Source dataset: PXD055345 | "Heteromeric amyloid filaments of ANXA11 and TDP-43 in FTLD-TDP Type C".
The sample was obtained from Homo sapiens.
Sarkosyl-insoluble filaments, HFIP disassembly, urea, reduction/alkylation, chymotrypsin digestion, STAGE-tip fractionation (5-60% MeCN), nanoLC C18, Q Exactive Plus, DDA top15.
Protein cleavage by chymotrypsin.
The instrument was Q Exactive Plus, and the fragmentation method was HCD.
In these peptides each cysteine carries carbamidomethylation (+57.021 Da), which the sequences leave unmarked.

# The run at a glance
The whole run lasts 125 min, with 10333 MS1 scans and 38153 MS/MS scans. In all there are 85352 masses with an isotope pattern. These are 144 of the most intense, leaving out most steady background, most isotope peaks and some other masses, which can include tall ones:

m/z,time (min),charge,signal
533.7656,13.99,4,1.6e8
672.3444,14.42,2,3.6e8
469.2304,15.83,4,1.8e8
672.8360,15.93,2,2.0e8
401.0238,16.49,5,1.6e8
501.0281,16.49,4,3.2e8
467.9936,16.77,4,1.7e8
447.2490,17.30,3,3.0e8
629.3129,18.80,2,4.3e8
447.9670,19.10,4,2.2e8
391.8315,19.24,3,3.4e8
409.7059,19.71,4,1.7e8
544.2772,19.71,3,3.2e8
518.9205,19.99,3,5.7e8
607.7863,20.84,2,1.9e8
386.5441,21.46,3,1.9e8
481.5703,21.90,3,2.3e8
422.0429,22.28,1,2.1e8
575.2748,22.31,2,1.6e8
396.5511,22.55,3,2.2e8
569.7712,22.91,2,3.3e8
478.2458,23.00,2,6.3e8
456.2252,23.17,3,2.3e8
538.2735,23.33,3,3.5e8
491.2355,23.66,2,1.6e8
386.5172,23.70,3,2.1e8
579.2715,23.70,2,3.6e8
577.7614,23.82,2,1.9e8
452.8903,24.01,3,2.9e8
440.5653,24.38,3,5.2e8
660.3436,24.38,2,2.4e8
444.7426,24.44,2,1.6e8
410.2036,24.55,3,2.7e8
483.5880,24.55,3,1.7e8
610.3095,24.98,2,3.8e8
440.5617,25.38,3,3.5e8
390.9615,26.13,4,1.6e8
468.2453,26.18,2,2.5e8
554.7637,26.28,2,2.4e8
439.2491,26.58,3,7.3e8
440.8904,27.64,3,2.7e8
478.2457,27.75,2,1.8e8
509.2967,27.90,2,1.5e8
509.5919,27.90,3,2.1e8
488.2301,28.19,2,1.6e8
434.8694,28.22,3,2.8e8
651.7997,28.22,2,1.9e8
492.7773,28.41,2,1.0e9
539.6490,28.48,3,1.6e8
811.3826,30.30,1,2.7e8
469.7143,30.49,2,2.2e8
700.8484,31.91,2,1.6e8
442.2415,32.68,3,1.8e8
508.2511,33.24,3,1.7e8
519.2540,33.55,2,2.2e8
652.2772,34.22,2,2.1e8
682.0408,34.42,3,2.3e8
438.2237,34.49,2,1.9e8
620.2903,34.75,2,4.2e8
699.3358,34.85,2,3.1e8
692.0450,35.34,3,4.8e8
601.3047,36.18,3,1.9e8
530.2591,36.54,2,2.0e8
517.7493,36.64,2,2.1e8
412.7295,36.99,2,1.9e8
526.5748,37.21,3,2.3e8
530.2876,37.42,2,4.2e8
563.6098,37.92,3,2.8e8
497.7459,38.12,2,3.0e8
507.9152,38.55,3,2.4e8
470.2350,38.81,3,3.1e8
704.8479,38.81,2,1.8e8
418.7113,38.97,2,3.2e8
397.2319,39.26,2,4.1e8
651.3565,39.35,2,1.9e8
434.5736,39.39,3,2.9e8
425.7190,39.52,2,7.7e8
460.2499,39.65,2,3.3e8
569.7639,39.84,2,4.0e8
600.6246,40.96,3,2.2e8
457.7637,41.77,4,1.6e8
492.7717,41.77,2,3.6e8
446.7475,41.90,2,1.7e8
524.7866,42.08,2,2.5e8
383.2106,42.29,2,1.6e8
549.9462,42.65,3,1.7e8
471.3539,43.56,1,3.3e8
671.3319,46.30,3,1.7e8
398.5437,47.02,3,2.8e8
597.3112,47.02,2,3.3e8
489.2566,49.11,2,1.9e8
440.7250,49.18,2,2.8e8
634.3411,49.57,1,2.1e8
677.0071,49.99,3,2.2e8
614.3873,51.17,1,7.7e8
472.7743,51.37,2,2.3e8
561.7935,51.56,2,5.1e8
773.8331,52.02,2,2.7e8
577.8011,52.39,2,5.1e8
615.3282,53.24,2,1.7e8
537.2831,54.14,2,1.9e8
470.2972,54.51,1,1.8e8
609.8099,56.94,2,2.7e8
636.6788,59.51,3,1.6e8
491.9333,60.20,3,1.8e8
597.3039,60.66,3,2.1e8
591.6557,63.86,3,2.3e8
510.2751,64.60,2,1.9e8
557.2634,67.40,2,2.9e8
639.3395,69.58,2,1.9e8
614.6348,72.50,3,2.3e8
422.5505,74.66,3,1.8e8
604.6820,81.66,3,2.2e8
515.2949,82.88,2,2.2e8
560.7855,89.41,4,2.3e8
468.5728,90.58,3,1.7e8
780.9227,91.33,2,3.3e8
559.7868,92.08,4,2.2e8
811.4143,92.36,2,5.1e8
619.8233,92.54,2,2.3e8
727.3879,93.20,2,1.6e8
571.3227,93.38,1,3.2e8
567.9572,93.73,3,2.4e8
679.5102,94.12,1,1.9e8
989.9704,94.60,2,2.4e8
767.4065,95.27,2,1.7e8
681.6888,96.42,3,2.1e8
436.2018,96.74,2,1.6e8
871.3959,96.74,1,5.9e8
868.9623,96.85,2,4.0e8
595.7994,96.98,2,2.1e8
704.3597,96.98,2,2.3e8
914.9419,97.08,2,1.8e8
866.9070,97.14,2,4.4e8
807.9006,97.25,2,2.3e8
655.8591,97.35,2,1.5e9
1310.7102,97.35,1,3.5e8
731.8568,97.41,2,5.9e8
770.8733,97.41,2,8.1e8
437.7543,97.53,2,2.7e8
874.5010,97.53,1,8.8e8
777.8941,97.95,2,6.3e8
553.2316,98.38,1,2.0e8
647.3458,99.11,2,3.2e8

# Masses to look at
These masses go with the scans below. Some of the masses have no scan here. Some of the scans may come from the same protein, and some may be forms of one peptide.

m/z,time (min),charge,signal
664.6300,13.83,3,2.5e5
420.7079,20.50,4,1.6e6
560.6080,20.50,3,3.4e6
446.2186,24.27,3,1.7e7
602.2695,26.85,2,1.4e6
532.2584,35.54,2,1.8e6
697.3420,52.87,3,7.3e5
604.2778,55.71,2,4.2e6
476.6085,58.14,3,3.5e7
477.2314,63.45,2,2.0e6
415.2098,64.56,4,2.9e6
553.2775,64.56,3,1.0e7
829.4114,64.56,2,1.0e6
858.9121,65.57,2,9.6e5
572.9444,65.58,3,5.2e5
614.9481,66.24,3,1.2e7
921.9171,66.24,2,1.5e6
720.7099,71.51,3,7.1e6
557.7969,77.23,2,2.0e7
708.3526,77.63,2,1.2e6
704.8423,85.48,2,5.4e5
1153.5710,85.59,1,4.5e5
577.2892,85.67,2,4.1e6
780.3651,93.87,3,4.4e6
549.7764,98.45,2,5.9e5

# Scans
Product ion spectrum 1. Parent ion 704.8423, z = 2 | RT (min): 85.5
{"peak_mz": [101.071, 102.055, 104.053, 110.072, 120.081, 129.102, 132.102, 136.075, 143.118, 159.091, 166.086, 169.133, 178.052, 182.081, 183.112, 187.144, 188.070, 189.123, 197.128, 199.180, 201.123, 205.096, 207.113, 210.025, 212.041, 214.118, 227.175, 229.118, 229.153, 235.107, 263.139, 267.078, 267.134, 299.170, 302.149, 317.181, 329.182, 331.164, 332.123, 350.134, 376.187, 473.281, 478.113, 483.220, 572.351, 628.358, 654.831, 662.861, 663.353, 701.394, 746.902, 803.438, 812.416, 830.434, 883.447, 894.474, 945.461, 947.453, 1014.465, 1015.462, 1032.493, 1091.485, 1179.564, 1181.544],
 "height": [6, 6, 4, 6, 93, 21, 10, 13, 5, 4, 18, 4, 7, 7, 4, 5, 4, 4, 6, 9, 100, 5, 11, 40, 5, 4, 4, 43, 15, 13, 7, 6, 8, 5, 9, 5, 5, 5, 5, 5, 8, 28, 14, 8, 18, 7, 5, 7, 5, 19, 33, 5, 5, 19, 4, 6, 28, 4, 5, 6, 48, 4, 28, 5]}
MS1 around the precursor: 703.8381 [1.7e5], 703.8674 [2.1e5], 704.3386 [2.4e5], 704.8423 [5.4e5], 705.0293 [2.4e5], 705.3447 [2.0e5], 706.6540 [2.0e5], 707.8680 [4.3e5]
Matched peaks:
132.102	y1
189.123	y2
317.181	y3
473.281	y4
572.351	y5
701.394	y6
830.434	y7
945.461	y8
1032.493	y9
1179.564	y10
229.118	b2
376.187	b3
299.170	y3-H2O
1015.462	y9-NH3
201.123	a2
207.113	int. FS-CO
235.107	int. FS
332.123	int. FSD-H2O
350.134	int. FSD
101.071	imm Q
102.055	imm E
120.081	imm F
Matches:
1. DIFSDEEVRQGL with an M+1 precursor (prob. 99%)
Protein: Glutaredoxin-3 (GLRX3, O76003)

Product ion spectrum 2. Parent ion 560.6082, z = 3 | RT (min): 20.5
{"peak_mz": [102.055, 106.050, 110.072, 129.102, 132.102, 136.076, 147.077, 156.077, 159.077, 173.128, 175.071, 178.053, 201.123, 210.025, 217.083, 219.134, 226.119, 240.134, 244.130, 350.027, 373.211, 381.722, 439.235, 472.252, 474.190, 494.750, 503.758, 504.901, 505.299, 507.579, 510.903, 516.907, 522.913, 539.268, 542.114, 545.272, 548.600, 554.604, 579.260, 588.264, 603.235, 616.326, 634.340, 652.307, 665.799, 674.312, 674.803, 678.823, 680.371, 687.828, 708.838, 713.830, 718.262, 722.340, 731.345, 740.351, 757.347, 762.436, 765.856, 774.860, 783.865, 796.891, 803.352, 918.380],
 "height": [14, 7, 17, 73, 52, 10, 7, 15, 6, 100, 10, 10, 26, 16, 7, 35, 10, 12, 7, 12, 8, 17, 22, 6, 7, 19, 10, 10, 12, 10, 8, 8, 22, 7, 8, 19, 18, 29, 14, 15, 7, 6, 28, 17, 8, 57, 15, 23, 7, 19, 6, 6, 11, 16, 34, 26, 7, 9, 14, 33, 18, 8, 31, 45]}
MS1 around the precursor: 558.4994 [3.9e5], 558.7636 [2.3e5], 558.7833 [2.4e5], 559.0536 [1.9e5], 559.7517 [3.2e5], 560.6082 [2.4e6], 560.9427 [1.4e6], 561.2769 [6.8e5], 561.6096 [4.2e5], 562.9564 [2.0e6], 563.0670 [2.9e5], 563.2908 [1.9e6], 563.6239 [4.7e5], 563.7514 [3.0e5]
Matched peaks:
132.102	y1
219.134	y2
505.299	y5
634.340	y6
762.436	y7
381.722	y7(2+)
439.235	y8(2+)
503.758	y9(2+)
740.351	y13(2+)
796.891	y14(2+)
201.123	b2
472.252	b4
674.312	b6
803.352	b7
918.380	b8
588.264	b10(2+)
652.307	b11(2+)
687.828	b12(2+)
731.345	b13(2+)
774.860	b14(2+)
616.326	y6-H2O
373.211	y7-NH3(2+)
494.750	y9-H2O(2+)
579.260	b10-H2O(2+)
678.823	b12-H2O(2+)
722.340	b13-H2O(2+)
765.856	b14-H2O(2+)
173.128	a2
554.604	parent-H2O(3+)
147.077	int. SS-CO
159.077	int. AS
175.071	int. SS
244.130	int. DK
102.055	imm E
Matches:
1. SLDRSDEDKEKASSL (prob. 99%)
Protein: Eukaryotic translation initiation factor 4 gamma 2 (EIF4G2, P78344)

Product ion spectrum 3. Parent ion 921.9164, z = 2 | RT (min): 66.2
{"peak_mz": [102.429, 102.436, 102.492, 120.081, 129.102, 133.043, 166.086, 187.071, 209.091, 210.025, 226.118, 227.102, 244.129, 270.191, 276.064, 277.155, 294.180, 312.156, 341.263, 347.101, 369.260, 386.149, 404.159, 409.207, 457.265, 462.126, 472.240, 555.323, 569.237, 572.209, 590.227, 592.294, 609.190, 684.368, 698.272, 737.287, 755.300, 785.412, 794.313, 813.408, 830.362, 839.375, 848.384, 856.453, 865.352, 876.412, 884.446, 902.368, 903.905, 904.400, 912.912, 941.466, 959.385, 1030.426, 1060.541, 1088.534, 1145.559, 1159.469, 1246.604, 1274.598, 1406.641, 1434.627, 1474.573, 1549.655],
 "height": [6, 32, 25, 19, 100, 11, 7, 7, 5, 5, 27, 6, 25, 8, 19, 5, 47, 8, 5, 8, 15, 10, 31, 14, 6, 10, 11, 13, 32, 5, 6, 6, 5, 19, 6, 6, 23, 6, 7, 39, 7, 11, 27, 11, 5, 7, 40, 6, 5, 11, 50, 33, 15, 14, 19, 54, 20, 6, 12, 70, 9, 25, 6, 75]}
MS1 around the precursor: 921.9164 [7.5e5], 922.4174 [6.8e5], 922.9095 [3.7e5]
Matched peaks:
166.086	y1
294.180	y2
409.207	y3
569.237	y4
698.272	y5
755.300	y6
902.368	y7
959.385	y8
1030.426	y9
1159.469	y10
1474.573	y13
270.191	b2
369.260	b3
555.323	b5
684.368	b6
813.408	b7
884.446	b8
941.466	b9
1088.534	b10
1145.559	b11
1274.598	b12
1434.627	b13
1549.655	b14
839.375	b15(2+)
277.155	y2-NH3
737.287	y6-H2O
341.263	a3
785.412	a7
856.453	a8
1060.541	a10
1246.604	a12
1406.641	a13
912.912	parent-H2O(2+)
187.071	int. GE
244.129	int. DK
276.064	int. CD
347.101	int. GEC
404.159	int. CDK
462.126	int. GECD
120.081	imm F
133.043	imm C(cam)
Matches:
1. RLVGEEEAGFGECDKF (prob. 99%)
Protein: Endonuclease domain-containing 1 protein (ENDOD1, O94919)

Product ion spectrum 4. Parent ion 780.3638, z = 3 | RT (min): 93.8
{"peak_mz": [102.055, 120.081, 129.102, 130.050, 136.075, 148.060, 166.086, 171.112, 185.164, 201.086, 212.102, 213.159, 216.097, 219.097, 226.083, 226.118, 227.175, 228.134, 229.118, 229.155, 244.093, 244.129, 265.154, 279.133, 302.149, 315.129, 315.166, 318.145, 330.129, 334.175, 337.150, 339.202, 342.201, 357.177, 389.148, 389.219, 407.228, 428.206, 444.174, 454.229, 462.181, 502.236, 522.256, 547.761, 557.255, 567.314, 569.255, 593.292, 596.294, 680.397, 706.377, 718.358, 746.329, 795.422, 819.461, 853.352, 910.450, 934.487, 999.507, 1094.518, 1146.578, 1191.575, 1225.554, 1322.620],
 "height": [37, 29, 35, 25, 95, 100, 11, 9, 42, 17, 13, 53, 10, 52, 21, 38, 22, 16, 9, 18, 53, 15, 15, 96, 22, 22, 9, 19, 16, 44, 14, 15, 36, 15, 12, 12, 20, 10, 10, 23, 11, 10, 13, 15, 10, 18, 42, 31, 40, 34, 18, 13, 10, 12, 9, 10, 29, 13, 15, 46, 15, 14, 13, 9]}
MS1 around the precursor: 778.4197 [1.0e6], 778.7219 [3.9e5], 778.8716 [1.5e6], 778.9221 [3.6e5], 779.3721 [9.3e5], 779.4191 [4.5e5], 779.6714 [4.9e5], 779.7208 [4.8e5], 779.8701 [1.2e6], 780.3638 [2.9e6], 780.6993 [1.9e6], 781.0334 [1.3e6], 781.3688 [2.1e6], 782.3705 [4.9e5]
Matched peaks:
148.060	y1
219.097	y2
462.181	y4
213.159	b2
342.201	b3
567.314	b5
680.397	b6
795.422	b7
910.450	b8
1322.620	b12
130.050	y1-H2O
201.086	y2-H2O
330.129	y3-H2O
444.174	y4-H2O
557.255	y5-H2O
185.164	a2
315.129	int. NEA
315.166	int. SNL
339.202	int. PQI
357.177	int. QID
454.229	int. VEPQ
569.255	int. PQIDD
102.055	imm E
Matches:
1. LVEPQIDDPNSNLEEAINEAE (prob. 99%)
Protein: Endonuclease domain-containing 1 protein (ENDOD1, O94919)

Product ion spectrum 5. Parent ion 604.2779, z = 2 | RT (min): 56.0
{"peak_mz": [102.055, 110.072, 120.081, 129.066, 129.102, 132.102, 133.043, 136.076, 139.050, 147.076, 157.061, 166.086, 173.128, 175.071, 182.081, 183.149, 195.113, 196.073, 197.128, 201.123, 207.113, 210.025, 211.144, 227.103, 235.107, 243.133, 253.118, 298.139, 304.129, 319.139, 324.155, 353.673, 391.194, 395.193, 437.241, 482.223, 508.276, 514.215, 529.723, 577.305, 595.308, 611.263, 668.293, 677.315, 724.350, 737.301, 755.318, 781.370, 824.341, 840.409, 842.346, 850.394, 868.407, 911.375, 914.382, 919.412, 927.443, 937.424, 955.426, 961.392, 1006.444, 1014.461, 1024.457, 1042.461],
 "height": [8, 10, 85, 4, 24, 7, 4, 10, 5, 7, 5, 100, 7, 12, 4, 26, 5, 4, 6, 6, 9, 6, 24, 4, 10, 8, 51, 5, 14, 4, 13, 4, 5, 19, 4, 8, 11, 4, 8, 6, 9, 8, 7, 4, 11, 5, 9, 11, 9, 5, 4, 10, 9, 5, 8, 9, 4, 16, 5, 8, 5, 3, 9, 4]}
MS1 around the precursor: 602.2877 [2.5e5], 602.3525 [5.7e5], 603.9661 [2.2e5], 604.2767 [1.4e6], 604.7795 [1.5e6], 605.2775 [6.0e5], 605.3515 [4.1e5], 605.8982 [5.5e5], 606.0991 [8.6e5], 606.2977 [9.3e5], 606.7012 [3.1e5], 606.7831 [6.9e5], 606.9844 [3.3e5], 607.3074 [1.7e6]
Matched peaks:
166.086	y1
253.118	y2
211.144	b2
437.241	b4
508.276	b5
595.308	b6
724.350	b7
781.370	b8
868.407	b9
1042.461	b11
235.107	y2-H2O
850.394	b9-H2O
937.424	b10-H2O
1024.457	b11-H2O
183.149	a2
840.409	a9
147.076	int. SS-CO
157.061	int. SS-H2O
175.071	int. SS
195.113	int. PP
227.103	int. PE
298.139	int. PEA
324.155	int. PPE
395.193	int. PPEA
482.223	int. PPEAS
514.215	int. PEASE
611.263	int. PPEASE
102.055	imm E
120.081	imm F
Matches:
1. LPPEASEGSSSF (prob. 98%)
Protein: Endonuclease domain-containing 1 protein (ENDOD1, O94919)

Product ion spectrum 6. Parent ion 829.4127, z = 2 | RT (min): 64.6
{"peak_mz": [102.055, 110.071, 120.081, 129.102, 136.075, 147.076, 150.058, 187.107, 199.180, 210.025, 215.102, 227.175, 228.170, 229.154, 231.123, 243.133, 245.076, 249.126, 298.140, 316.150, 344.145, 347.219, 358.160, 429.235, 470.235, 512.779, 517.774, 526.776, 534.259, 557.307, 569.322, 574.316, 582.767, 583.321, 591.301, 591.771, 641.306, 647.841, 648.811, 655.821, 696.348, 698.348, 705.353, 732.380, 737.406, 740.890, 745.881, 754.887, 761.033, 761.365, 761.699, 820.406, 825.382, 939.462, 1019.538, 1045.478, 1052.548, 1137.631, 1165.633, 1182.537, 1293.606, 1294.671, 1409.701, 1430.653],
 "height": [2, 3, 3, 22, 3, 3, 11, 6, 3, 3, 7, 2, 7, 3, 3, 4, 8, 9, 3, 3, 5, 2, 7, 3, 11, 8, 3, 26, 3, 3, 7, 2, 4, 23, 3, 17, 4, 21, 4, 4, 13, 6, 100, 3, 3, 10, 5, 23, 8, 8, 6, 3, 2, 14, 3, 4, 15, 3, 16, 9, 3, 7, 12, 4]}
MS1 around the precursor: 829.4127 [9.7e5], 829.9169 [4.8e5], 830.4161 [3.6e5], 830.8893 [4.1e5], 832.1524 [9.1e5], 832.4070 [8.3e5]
Matched peaks:
150.058	y1
249.126	y2
1293.606	y11
1430.653	y12
228.170	b2
737.406	b6
939.462	b8
470.235	b8(2+)
1052.548	b9
526.776	b9(2+)
1165.633	b10
583.321	b10(2+)
1294.671	b11
647.841	b11(2+)
1409.701	b12
705.353	b12(2+)
754.887	b13(2+)
347.219	b3-H2O
517.774	b9-H2O(2+)
574.316	b10-H2O(2+)
696.348	b12-H2O(2+)
745.881	b13-H2O(2+)
1137.631	a10
820.406	parent-H2O(2+)
187.107	int. DV-CO
199.180	int. II-CO
215.102	int. DV
227.175	int. II
243.133	int. IE
245.076	int. ED
298.140	int. SDI-H2O
316.150	int. SDI
344.145	int. EDV
358.160	int. IED
429.235	int. SDII
102.055	imm E
110.071	imm H
Matches:
1. VKHTRDSDIIEDVM (prob. 99%)
Protein: Endonuclease domain-containing 1 protein (ENDOD1, O94919)

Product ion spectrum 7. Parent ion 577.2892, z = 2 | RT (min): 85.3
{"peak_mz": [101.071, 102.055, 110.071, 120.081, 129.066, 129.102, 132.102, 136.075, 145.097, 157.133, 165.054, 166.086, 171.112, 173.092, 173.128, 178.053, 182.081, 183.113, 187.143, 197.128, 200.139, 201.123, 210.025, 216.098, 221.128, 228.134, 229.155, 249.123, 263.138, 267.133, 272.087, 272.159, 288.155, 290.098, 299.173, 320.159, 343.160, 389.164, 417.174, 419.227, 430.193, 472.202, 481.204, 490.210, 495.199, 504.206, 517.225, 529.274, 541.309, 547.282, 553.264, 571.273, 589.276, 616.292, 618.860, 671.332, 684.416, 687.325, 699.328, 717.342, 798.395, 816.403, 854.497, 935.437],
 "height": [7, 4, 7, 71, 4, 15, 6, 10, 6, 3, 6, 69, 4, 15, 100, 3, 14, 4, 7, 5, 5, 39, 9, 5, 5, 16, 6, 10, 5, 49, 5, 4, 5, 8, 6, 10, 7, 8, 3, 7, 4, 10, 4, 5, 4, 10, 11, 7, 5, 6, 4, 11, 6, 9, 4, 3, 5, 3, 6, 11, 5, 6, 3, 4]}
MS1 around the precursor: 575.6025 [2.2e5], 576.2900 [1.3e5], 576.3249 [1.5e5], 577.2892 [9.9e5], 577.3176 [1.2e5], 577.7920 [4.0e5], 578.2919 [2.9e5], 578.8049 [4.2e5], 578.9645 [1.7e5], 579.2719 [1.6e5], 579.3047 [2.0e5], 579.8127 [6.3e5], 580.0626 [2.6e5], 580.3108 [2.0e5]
Matched peaks:
166.086	y1
267.133	y2
201.123	b2
288.155	b3
490.210	b5
589.276	b6
717.342	b7
816.403	b8
249.123	y2-H2O
320.159	y3-H2O
419.227	y4-H2O
547.282	y5-H2O
935.437	y9-H2O
183.113	b2-H2O
472.202	b5-H2O
571.273	b6-H2O
699.328	b7-H2O
798.395	b8-H2O
173.128	a2
145.097	int. AT-CO
171.112	int. VA
173.092	int. AT
200.139	int. VQ-CO
228.134	int. VQ
272.087	int. SSD-H2O
272.159	int. VAT
290.098	int. SSD
299.173	int. QVA
343.160	int. DVQ
389.164	int. SSDV
430.193	int. SDVQ
101.071	imm Q
120.081	imm F
Matches:
1. SLSSDVQVATF (prob. 99%)
Protein: Endonuclease domain-containing 1 protein (ENDOD1, O94919)

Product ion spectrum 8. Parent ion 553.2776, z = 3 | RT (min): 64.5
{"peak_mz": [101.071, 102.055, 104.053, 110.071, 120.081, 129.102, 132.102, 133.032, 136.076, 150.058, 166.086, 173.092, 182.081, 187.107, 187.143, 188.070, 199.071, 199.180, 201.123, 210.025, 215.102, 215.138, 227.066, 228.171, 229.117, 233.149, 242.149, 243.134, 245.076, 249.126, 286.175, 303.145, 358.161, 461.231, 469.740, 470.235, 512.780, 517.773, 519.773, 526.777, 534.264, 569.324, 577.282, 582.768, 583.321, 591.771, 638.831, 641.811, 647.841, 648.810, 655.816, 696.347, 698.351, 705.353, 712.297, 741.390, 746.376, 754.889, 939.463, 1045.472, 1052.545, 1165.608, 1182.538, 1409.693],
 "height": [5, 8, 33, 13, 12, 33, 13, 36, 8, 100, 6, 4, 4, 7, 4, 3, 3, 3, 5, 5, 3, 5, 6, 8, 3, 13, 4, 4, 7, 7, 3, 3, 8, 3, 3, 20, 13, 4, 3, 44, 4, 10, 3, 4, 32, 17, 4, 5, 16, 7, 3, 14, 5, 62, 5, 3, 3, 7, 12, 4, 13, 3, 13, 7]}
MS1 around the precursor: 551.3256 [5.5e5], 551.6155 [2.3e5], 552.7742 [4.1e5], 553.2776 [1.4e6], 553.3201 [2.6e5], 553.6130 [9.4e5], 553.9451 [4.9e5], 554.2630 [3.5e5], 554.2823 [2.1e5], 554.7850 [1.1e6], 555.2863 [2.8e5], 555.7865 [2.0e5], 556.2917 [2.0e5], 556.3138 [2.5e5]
Same neutral mass as scan 6, at another charge and at about the same time. Shared peaks include scan 6's b9(2+), b10(2+), b11(2+), b12, b12(2+), b13(2+), y1 and y2.
Matched peaks:
150.058	y1
249.126	y2
228.171	b2
939.463	b8
470.235	b8(2+)
1052.545	b9
526.777	b9(2+)
583.321	b10(2+)
647.841	b11(2+)
1409.693	b12
705.353	b12(2+)
754.889	b13(2+)
461.231	b8-H2O(2+)
517.773	b9-H2O(2+)
638.831	b11-H2O(2+)
696.347	b12-H2O(2+)
746.376	b13-NH3(2+)
187.107	int. DV-CO
201.123	int. DI-CO
215.102	int. DV
215.138	int. IE-CO
227.066	int. ED-H2O
229.117	int. DI
243.134	int. IE
245.076	int. ED
358.161	int. IED
102.055	imm E
104.053	imm M
110.071	imm H
Matches:
1. VKHTRDSDIIEDVM (prob. 99%)
Protein: Endonuclease domain-containing 1 protein (ENDOD1, O94919)

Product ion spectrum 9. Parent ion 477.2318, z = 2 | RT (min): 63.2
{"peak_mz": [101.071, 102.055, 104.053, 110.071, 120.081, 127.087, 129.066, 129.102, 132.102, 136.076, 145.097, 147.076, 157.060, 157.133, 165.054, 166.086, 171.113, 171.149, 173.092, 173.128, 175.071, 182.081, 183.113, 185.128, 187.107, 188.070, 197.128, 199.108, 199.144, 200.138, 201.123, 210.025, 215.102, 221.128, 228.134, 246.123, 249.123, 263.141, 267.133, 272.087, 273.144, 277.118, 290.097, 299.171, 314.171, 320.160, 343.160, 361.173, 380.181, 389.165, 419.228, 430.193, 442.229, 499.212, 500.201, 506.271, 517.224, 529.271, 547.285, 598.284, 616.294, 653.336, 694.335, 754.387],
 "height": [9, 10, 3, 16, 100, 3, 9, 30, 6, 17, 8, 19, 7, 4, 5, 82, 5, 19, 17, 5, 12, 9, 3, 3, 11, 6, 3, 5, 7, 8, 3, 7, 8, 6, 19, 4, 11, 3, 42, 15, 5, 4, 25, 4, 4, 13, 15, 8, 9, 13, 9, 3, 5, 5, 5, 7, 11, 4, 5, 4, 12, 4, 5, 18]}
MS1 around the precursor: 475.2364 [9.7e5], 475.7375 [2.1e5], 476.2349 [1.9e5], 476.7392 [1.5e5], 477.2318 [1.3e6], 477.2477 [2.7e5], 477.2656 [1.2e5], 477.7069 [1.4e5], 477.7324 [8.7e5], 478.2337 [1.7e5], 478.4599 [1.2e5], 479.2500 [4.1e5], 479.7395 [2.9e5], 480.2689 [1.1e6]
Compared with scan 7, this peptide measures about 200.11 Da lighter. The peaks in common include scan 7's y1 and y2. Shifted by that mass: that scan's b5 to 290.097 (b3 here), b6 to 389.165 (b4 here), b7 to 517.224 (b5 here), b8 to 616.294 (b6 here).
Matched peaks:
166.086	y1
267.133	y2
175.071	b2
290.097	b3
389.165	b4
517.224	b5
616.294	b6
249.123	y2-H2O
320.160	y3-H2O
419.228	y4-H2O
547.285	y5-H2O
157.060	b2-H2O
272.087	b3-H2O
499.212	b5-H2O
500.201	b5-NH3
598.284	b6-H2O
147.076	a2
361.173	a4
145.097	int. AT-CO
171.113	int. VA
173.092	int. AT
187.107	int. DV-CO
200.138	int. VQ-CO
215.102	int. DV
228.134	int. VQ
299.171	int. QVA
343.160	int. DVQ
430.193	int. SDVQ
442.229	int. DVQV
101.071	imm Q
120.081	imm F
Matches:
1. SSDVQVATF (prob. 99%)
Protein: Endonuclease domain-containing 1 protein (ENDOD1, O94919)

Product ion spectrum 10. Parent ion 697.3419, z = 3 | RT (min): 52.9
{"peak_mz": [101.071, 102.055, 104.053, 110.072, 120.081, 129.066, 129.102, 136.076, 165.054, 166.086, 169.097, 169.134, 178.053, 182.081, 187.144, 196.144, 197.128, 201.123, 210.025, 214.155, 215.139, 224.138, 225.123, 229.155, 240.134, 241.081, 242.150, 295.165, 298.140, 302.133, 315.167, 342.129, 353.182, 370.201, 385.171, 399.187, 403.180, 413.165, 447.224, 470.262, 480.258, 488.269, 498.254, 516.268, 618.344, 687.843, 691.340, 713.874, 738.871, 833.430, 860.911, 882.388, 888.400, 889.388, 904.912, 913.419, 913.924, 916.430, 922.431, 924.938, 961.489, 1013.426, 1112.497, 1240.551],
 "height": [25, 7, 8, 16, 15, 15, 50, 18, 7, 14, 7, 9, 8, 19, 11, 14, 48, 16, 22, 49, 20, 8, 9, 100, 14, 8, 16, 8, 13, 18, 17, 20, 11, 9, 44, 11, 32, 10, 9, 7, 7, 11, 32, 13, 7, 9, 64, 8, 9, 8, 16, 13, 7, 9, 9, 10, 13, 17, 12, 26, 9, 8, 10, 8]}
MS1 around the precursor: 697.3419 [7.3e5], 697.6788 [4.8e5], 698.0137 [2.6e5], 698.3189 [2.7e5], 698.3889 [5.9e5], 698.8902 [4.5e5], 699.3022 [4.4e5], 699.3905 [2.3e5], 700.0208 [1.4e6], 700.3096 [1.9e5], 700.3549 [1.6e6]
Matched peaks:
229.155	y2
618.344	y6
833.430	y8
961.489	y9
738.871	y13(2+)
860.911	y15(2+)
924.938	y16(2+)
242.150	b2
916.430	y16-NH3(2+)
224.138	b2-H2O
225.123	b2-NH3
353.182	b3-NH3
882.388	b7-NH3
1013.426	b8-NH3
1112.497	b9-NH3
1240.551	b10-NH3
922.431	b16-H2O(2+)
101.071	a1
214.155	a2
691.340	parent-H2O(3+)
315.167	int. VQS
102.055	imm E
104.053	imm M
Matches:
1. QIQDEERMVQSQKSSSPL (prob. 90%)
Protein: Endonuclease domain-containing 1 protein (ENDOD1, O94919)

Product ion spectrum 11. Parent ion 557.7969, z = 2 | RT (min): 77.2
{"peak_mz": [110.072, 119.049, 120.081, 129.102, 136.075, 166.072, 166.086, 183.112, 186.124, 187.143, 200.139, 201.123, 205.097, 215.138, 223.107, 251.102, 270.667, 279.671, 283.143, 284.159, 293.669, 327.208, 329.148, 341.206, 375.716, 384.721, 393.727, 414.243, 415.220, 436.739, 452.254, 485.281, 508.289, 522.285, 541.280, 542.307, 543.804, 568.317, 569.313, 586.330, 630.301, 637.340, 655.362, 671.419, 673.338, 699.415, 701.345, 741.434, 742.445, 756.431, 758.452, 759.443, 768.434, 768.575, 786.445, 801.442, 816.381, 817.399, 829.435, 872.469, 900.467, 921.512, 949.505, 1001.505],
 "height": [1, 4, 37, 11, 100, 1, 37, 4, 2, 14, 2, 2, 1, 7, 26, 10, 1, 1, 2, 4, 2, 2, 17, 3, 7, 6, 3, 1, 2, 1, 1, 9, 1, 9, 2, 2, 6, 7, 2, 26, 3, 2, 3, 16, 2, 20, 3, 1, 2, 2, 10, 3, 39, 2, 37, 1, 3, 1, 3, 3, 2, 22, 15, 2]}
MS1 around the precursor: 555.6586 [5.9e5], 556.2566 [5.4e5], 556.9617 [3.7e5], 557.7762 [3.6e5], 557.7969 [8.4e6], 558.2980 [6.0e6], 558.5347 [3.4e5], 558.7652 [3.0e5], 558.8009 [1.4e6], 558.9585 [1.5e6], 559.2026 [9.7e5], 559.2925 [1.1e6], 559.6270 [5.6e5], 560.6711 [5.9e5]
Matched peaks:
166.086	y1
329.148	y2
701.345	y6
327.208	b3
414.243	b4
485.281	b5
586.330	b6
293.669	b6(2+)
699.415	b7
786.445	b8
393.727	b8(2+)
949.505	b9
568.317	b6-H2O
341.206	b7-H2O(2+)
768.434	b8-H2O
384.721	b8-H2O(2+)
671.419	a7
758.452	a8
921.512	a9
183.112	int. IS-H2O
187.143	int. TI-CO
201.123	int. IS
215.138	int. TI
223.107	int. SY-CO
251.102	int. SY
120.081	imm F
136.075	imm Y
Matches:
1. RLGSATISYF (prob. 99%)
Protein: Endonuclease domain-containing 1 protein (ENDOD1, O94919)

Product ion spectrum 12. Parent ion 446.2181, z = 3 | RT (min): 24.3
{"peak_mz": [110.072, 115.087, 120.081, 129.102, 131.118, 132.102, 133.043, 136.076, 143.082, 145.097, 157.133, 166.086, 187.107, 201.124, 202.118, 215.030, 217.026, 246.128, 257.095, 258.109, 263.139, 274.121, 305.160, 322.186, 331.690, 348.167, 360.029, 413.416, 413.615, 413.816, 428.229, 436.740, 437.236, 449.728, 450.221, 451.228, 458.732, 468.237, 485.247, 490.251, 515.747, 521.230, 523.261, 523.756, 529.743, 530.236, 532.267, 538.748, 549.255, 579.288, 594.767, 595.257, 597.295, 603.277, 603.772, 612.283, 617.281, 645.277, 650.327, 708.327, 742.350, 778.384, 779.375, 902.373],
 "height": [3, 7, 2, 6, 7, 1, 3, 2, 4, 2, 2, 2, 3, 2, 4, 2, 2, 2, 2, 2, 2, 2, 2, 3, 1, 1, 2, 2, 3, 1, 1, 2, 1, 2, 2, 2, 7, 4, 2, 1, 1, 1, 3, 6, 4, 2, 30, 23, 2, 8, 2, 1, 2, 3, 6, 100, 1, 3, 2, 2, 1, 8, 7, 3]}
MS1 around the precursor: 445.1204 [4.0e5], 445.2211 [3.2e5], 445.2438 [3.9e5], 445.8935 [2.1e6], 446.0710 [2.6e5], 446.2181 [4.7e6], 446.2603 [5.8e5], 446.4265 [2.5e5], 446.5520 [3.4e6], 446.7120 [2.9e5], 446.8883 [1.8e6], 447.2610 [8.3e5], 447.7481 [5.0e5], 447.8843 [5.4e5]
Matched peaks:
166.086	y1
322.186	y2
451.228	y3
579.288	y5
708.327	y6
779.375	y7
468.237	y8(2+)
532.267	y9(2+)
612.283	y10(2+)
274.121	b2
305.160	y2-NH3
523.261	y9-H2O(2+)
523.756	y9-NH3(2+)
603.277	y10-H2O(2+)
603.772	y10-NH3(2+)
246.128	a2
258.109	int. AEG
485.247	int. QRAE
120.081	imm F
133.043	imm C(cam)
Matches:
1. ICQRAEGAERF (prob. 99%)
Protein: Endonuclease domain-containing 1 protein (ENDOD1, O94919)

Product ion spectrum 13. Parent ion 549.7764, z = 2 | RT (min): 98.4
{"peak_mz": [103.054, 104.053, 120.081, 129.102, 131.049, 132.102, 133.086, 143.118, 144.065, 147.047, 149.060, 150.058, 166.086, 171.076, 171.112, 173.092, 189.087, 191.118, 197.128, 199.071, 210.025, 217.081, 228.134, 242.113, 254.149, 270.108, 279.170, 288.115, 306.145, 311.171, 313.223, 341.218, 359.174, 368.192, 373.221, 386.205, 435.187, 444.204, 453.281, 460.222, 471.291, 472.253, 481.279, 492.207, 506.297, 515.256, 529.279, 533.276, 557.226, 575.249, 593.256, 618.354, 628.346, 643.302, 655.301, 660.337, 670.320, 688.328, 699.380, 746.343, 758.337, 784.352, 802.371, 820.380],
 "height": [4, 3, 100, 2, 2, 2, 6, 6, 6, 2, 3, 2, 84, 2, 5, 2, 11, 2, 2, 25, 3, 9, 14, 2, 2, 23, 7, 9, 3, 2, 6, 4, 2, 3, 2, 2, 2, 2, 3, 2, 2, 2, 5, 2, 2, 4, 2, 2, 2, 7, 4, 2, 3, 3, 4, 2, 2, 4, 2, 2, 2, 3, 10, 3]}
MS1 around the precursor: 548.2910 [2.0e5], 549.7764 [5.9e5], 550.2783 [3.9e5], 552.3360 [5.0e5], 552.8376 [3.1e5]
Matched peaks:
166.086	y1
279.170	y2
506.297	y5
217.081	b2
288.115	b3
435.187	b4
492.207	b5
593.256	b6
820.380	b9
199.071	b2-H2O
270.108	b3-H2O
575.249	b6-H2O
688.328	b7-H2O
802.371	b9-H2O
189.087	a2
143.118	int. LG-CO
171.112	int. LG
173.092	int. TA
228.134	int. LGG
306.145	int. FGT
341.218	int. LGGL
120.081	imm F
Matches:
1. DTAFGTLGGLF (prob. 99%)
Protein: Endonuclease domain-containing 1 protein (ENDOD1, O94919)

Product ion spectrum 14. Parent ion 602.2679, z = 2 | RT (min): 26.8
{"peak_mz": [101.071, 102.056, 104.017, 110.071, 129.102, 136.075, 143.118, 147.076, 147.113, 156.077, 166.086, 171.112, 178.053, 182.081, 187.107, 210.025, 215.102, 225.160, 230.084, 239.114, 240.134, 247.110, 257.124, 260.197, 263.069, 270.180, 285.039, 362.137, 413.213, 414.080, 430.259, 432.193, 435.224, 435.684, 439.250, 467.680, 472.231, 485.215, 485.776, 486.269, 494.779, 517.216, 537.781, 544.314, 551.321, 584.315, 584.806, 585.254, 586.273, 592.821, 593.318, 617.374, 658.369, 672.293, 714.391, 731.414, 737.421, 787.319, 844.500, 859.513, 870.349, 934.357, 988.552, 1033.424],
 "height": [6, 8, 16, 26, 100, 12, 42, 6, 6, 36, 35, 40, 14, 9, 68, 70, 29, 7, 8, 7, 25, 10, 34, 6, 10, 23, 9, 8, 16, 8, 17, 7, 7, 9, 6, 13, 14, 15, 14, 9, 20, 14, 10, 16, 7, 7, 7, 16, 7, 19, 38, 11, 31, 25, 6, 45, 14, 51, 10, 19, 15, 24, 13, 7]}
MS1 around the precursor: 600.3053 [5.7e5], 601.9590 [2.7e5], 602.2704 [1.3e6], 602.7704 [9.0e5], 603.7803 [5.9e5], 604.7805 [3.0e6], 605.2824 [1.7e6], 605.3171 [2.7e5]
Matched peaks: -
Matches: not identified

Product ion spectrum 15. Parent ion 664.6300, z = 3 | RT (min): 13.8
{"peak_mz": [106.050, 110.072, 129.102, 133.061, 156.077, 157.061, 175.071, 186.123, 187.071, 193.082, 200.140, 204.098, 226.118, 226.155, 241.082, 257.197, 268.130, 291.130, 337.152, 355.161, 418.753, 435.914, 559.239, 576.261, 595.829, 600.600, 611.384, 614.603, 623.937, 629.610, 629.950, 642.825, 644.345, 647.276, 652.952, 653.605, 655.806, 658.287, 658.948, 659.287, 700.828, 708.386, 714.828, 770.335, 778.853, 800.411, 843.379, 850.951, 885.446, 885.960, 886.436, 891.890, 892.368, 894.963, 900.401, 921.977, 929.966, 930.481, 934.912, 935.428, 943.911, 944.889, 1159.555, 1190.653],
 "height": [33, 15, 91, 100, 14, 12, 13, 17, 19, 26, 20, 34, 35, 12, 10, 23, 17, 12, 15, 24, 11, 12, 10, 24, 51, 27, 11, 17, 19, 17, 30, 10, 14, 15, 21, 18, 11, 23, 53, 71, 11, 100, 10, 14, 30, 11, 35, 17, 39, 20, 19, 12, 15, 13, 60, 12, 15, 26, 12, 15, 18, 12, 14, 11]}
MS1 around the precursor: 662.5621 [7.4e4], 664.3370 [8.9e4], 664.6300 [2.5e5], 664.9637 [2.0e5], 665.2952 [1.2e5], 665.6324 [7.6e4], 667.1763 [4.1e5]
Matched peaks:
106.050	y1
193.082	y2
241.082	b2
658.287	b11(2+)
714.828	b12(2+)
778.853	b13(2+)
843.379	b14(2+)
900.401	b15(2+)
943.911	b16(2+)
175.071	y2-H2O
891.890	b15-NH3(2+)
934.912	b16-H2O(2+)
658.948	parent-NH3(3+)
659.287	parent-NH3(3+) iso1
Matches:
1. [Gln->pyro-Glu]-QEGKESNKCDRIQENSS (prob. 90%)
Protein: Dual specificity protein phosphatase 19 (DUSP19, Q8WTR2)

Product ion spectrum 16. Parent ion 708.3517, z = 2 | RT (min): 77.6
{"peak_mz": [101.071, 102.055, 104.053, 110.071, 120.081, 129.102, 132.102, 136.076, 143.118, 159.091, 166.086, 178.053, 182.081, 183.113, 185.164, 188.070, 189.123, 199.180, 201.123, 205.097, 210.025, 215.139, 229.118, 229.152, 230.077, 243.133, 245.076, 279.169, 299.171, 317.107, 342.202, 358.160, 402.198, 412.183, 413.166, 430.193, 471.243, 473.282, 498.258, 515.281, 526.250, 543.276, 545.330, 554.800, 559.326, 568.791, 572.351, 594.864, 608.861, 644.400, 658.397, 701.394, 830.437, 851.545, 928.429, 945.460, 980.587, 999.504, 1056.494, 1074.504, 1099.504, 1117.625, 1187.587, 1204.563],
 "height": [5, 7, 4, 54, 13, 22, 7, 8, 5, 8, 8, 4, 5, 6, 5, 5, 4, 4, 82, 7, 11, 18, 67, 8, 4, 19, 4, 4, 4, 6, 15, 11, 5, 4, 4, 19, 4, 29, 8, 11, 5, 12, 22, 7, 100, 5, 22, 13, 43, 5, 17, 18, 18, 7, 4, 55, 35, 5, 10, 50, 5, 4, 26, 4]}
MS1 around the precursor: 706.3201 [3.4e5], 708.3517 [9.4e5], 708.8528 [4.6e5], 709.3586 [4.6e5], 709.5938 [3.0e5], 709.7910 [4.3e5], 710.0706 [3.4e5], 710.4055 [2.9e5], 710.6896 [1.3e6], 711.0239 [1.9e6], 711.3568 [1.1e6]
Matched peaks:
132.102	y1
189.123	y2
473.282	y4
572.351	y5
701.394	y6
830.437	y7
945.460	y8
1074.504	y9
1187.587	y10
229.118	b2
342.202	b3
471.243	b4
299.171	y3-H2O
928.429	y8-NH3
1056.494	y9-H2O
201.123	a2
215.139	int. LE-CO
243.133	int. LE
245.076	int. ED
358.160	int. LED
101.071	imm Q
102.055	imm E
Matches:
1. DILEDEEVRQGL (prob. 99%)
Protein: Glutaredoxin-3 (GLRX3, O76003)

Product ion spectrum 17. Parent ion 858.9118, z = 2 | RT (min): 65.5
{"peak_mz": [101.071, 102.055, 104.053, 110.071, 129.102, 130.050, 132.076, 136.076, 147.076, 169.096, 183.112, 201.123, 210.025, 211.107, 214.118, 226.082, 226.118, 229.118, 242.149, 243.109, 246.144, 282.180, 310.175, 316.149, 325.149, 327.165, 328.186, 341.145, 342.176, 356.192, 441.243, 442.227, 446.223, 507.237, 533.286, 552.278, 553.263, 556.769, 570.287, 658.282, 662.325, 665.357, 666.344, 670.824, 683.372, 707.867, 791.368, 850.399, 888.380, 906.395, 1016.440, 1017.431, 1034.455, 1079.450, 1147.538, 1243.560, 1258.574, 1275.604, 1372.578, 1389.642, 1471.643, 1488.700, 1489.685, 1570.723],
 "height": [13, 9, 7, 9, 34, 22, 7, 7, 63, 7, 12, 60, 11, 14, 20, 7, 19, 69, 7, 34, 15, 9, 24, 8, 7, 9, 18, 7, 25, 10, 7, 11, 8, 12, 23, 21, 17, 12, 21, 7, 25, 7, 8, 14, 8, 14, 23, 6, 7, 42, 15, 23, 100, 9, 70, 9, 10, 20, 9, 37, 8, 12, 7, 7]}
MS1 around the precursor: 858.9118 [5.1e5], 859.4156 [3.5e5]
Matched peaks:
147.076	y1
246.144	y2
533.286	y4
662.325	y5
791.368	y6
906.395	y7
1034.455	y8
1147.538	y9
1275.604	y10
1389.642	y11
1488.700	y12
229.118	b2
328.186	b3
442.227	b4
570.287	b5
683.372	b6
670.824	b11(2+)
130.050	y1-NH3
888.380	y7-H2O
1016.440	y8-H2O
1017.431	y8-NH3
1258.574	y10-NH3
211.107	b2-H2O
310.175	b3-H2O
552.278	b5-H2O
553.263	b5-NH3
665.357	b6-H2O
666.344	b6-NH3
102.055	a1
201.123	a2
850.399	parent-NH3(2+)
214.118	int. VN
242.149	int. QI
243.109	int. NQ
342.176	int. VNQ
356.192	int. NQI
441.243	int. VVNQ
101.071	imm Q
104.053	imm M
Matches:
1. EVVNQIQDEERMVQ (prob. 99%)
Protein: Endonuclease domain-containing 1 protein (ENDOD1, O94919)

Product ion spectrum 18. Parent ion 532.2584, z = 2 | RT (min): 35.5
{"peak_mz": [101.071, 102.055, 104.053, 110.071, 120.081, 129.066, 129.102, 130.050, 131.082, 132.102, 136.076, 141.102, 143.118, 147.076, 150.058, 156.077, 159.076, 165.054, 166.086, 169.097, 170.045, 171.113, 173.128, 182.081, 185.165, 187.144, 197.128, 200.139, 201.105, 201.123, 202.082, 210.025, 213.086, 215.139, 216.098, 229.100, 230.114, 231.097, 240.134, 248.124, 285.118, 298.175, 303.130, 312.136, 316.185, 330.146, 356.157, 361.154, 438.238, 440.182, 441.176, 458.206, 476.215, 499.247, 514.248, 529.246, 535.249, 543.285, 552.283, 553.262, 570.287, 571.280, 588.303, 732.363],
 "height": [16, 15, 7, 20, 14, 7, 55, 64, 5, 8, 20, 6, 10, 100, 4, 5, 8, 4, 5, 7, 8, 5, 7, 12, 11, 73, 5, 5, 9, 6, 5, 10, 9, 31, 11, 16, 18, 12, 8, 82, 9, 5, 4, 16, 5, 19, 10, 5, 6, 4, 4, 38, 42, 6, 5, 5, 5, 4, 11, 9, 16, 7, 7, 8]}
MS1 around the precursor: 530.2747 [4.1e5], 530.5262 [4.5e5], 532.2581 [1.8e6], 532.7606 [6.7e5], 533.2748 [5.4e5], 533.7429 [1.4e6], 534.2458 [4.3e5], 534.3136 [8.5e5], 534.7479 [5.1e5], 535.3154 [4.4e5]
Matched peaks:
147.076	y1
248.124	y2
476.215	y4
215.139	b2
316.185	b3
588.303	b6
129.066	y1-H2O
130.050	y1-NH3
230.114	y2-H2O
231.097	y2-NH3
361.154	y3-H2O
458.206	y4-H2O
529.246	y5-H2O
197.128	b2-H2O
298.175	b3-H2O
499.247	b5-H2O
570.287	b6-H2O
187.144	a2
131.082	int. SA-CO
141.102	int. AP-CO
159.076	int. SA
169.097	int. AP
201.105	int. PM-CO
202.082	int. NS
216.098	int. TN
229.100	int. PM
285.118	int. TNS-H2O
303.130	int. TNS
312.136	int. PMT-H2O
330.146	int. PMT
101.071	imm Q
104.053	imm M
Matches:
1. TLTNSAPMTQ (prob. 99%)
Protein: Endonuclease domain-containing 1 protein (ENDOD1, O94919)

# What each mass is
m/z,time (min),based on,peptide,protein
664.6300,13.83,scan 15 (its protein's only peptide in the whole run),[Gln->pyro-Glu]-QEGKESNKCDRIQENSS,DUSP19 (rests on one peptide)
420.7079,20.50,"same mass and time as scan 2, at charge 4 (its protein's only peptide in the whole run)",SLDRSDEDKEKASSL,EIF4G2 (rests on one peptide)
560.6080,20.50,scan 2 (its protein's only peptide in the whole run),SLDRSDEDKEKASSL,EIF4G2 (rests on one peptide)
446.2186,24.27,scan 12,ICQRAEGAERF,ENDOD1
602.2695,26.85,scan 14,not assigned,-
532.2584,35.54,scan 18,TLTNSAPMTQ,ENDOD1
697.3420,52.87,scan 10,QIQDEERMVQSQKSSSPL,ENDOD1
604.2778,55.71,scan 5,LPPEASEGSSSF,ENDOD1
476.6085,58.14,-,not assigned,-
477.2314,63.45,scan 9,SSDVQVATF,ENDOD1
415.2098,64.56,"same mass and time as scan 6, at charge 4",VKHTRDSDIIEDVM,ENDOD1
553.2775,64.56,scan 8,VKHTRDSDIIEDVM,ENDOD1
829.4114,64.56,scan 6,VKHTRDSDIIEDVM,ENDOD1
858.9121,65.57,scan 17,EVVNQIQDEERMVQ,ENDOD1
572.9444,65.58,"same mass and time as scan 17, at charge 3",EVVNQIQDEERMVQ,ENDOD1
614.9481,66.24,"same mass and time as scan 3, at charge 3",RLVGEEEAGFGECDKF,ENDOD1
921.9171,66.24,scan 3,RLVGEEEAGFGECDKF,ENDOD1
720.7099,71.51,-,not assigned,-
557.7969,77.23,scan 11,RLGSATISYF,ENDOD1
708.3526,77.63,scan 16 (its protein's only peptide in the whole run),DILEDEEVRQGL,GLRX3 (rests on one peptide)
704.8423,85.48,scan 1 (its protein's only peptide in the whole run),DIFSDEEVRQGL with an M+1 precursor,GLRX3 (rests on one peptide)
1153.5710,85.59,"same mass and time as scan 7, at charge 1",SLSSDVQVATF,ENDOD1
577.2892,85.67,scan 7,SLSSDVQVATF,ENDOD1
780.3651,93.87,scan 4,LVEPQIDDPNSNLEEAINEAE,ENDOD1
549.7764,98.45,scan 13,DTAFGTLGGLF,ENDOD1

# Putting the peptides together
- Scans 1 and 16: 2 peptides of Glutaredoxin-3 (GLRX3, O76003). These scans cover residues 180-191 and 282-293 of its 335 residues.
- Scans 3, 4, 5, 6, 7, 8, 9, 10, 11, 12, 13, 17 and 18: 12 peptides of Endonuclease domain-containing 1 protein (ENDOD1, O94919). These scans cover residues 22-37, 55-65, 96-116, 148-168, 237-250, 284-305, 316-327, 378-387 and 468-478 of its 500 residues.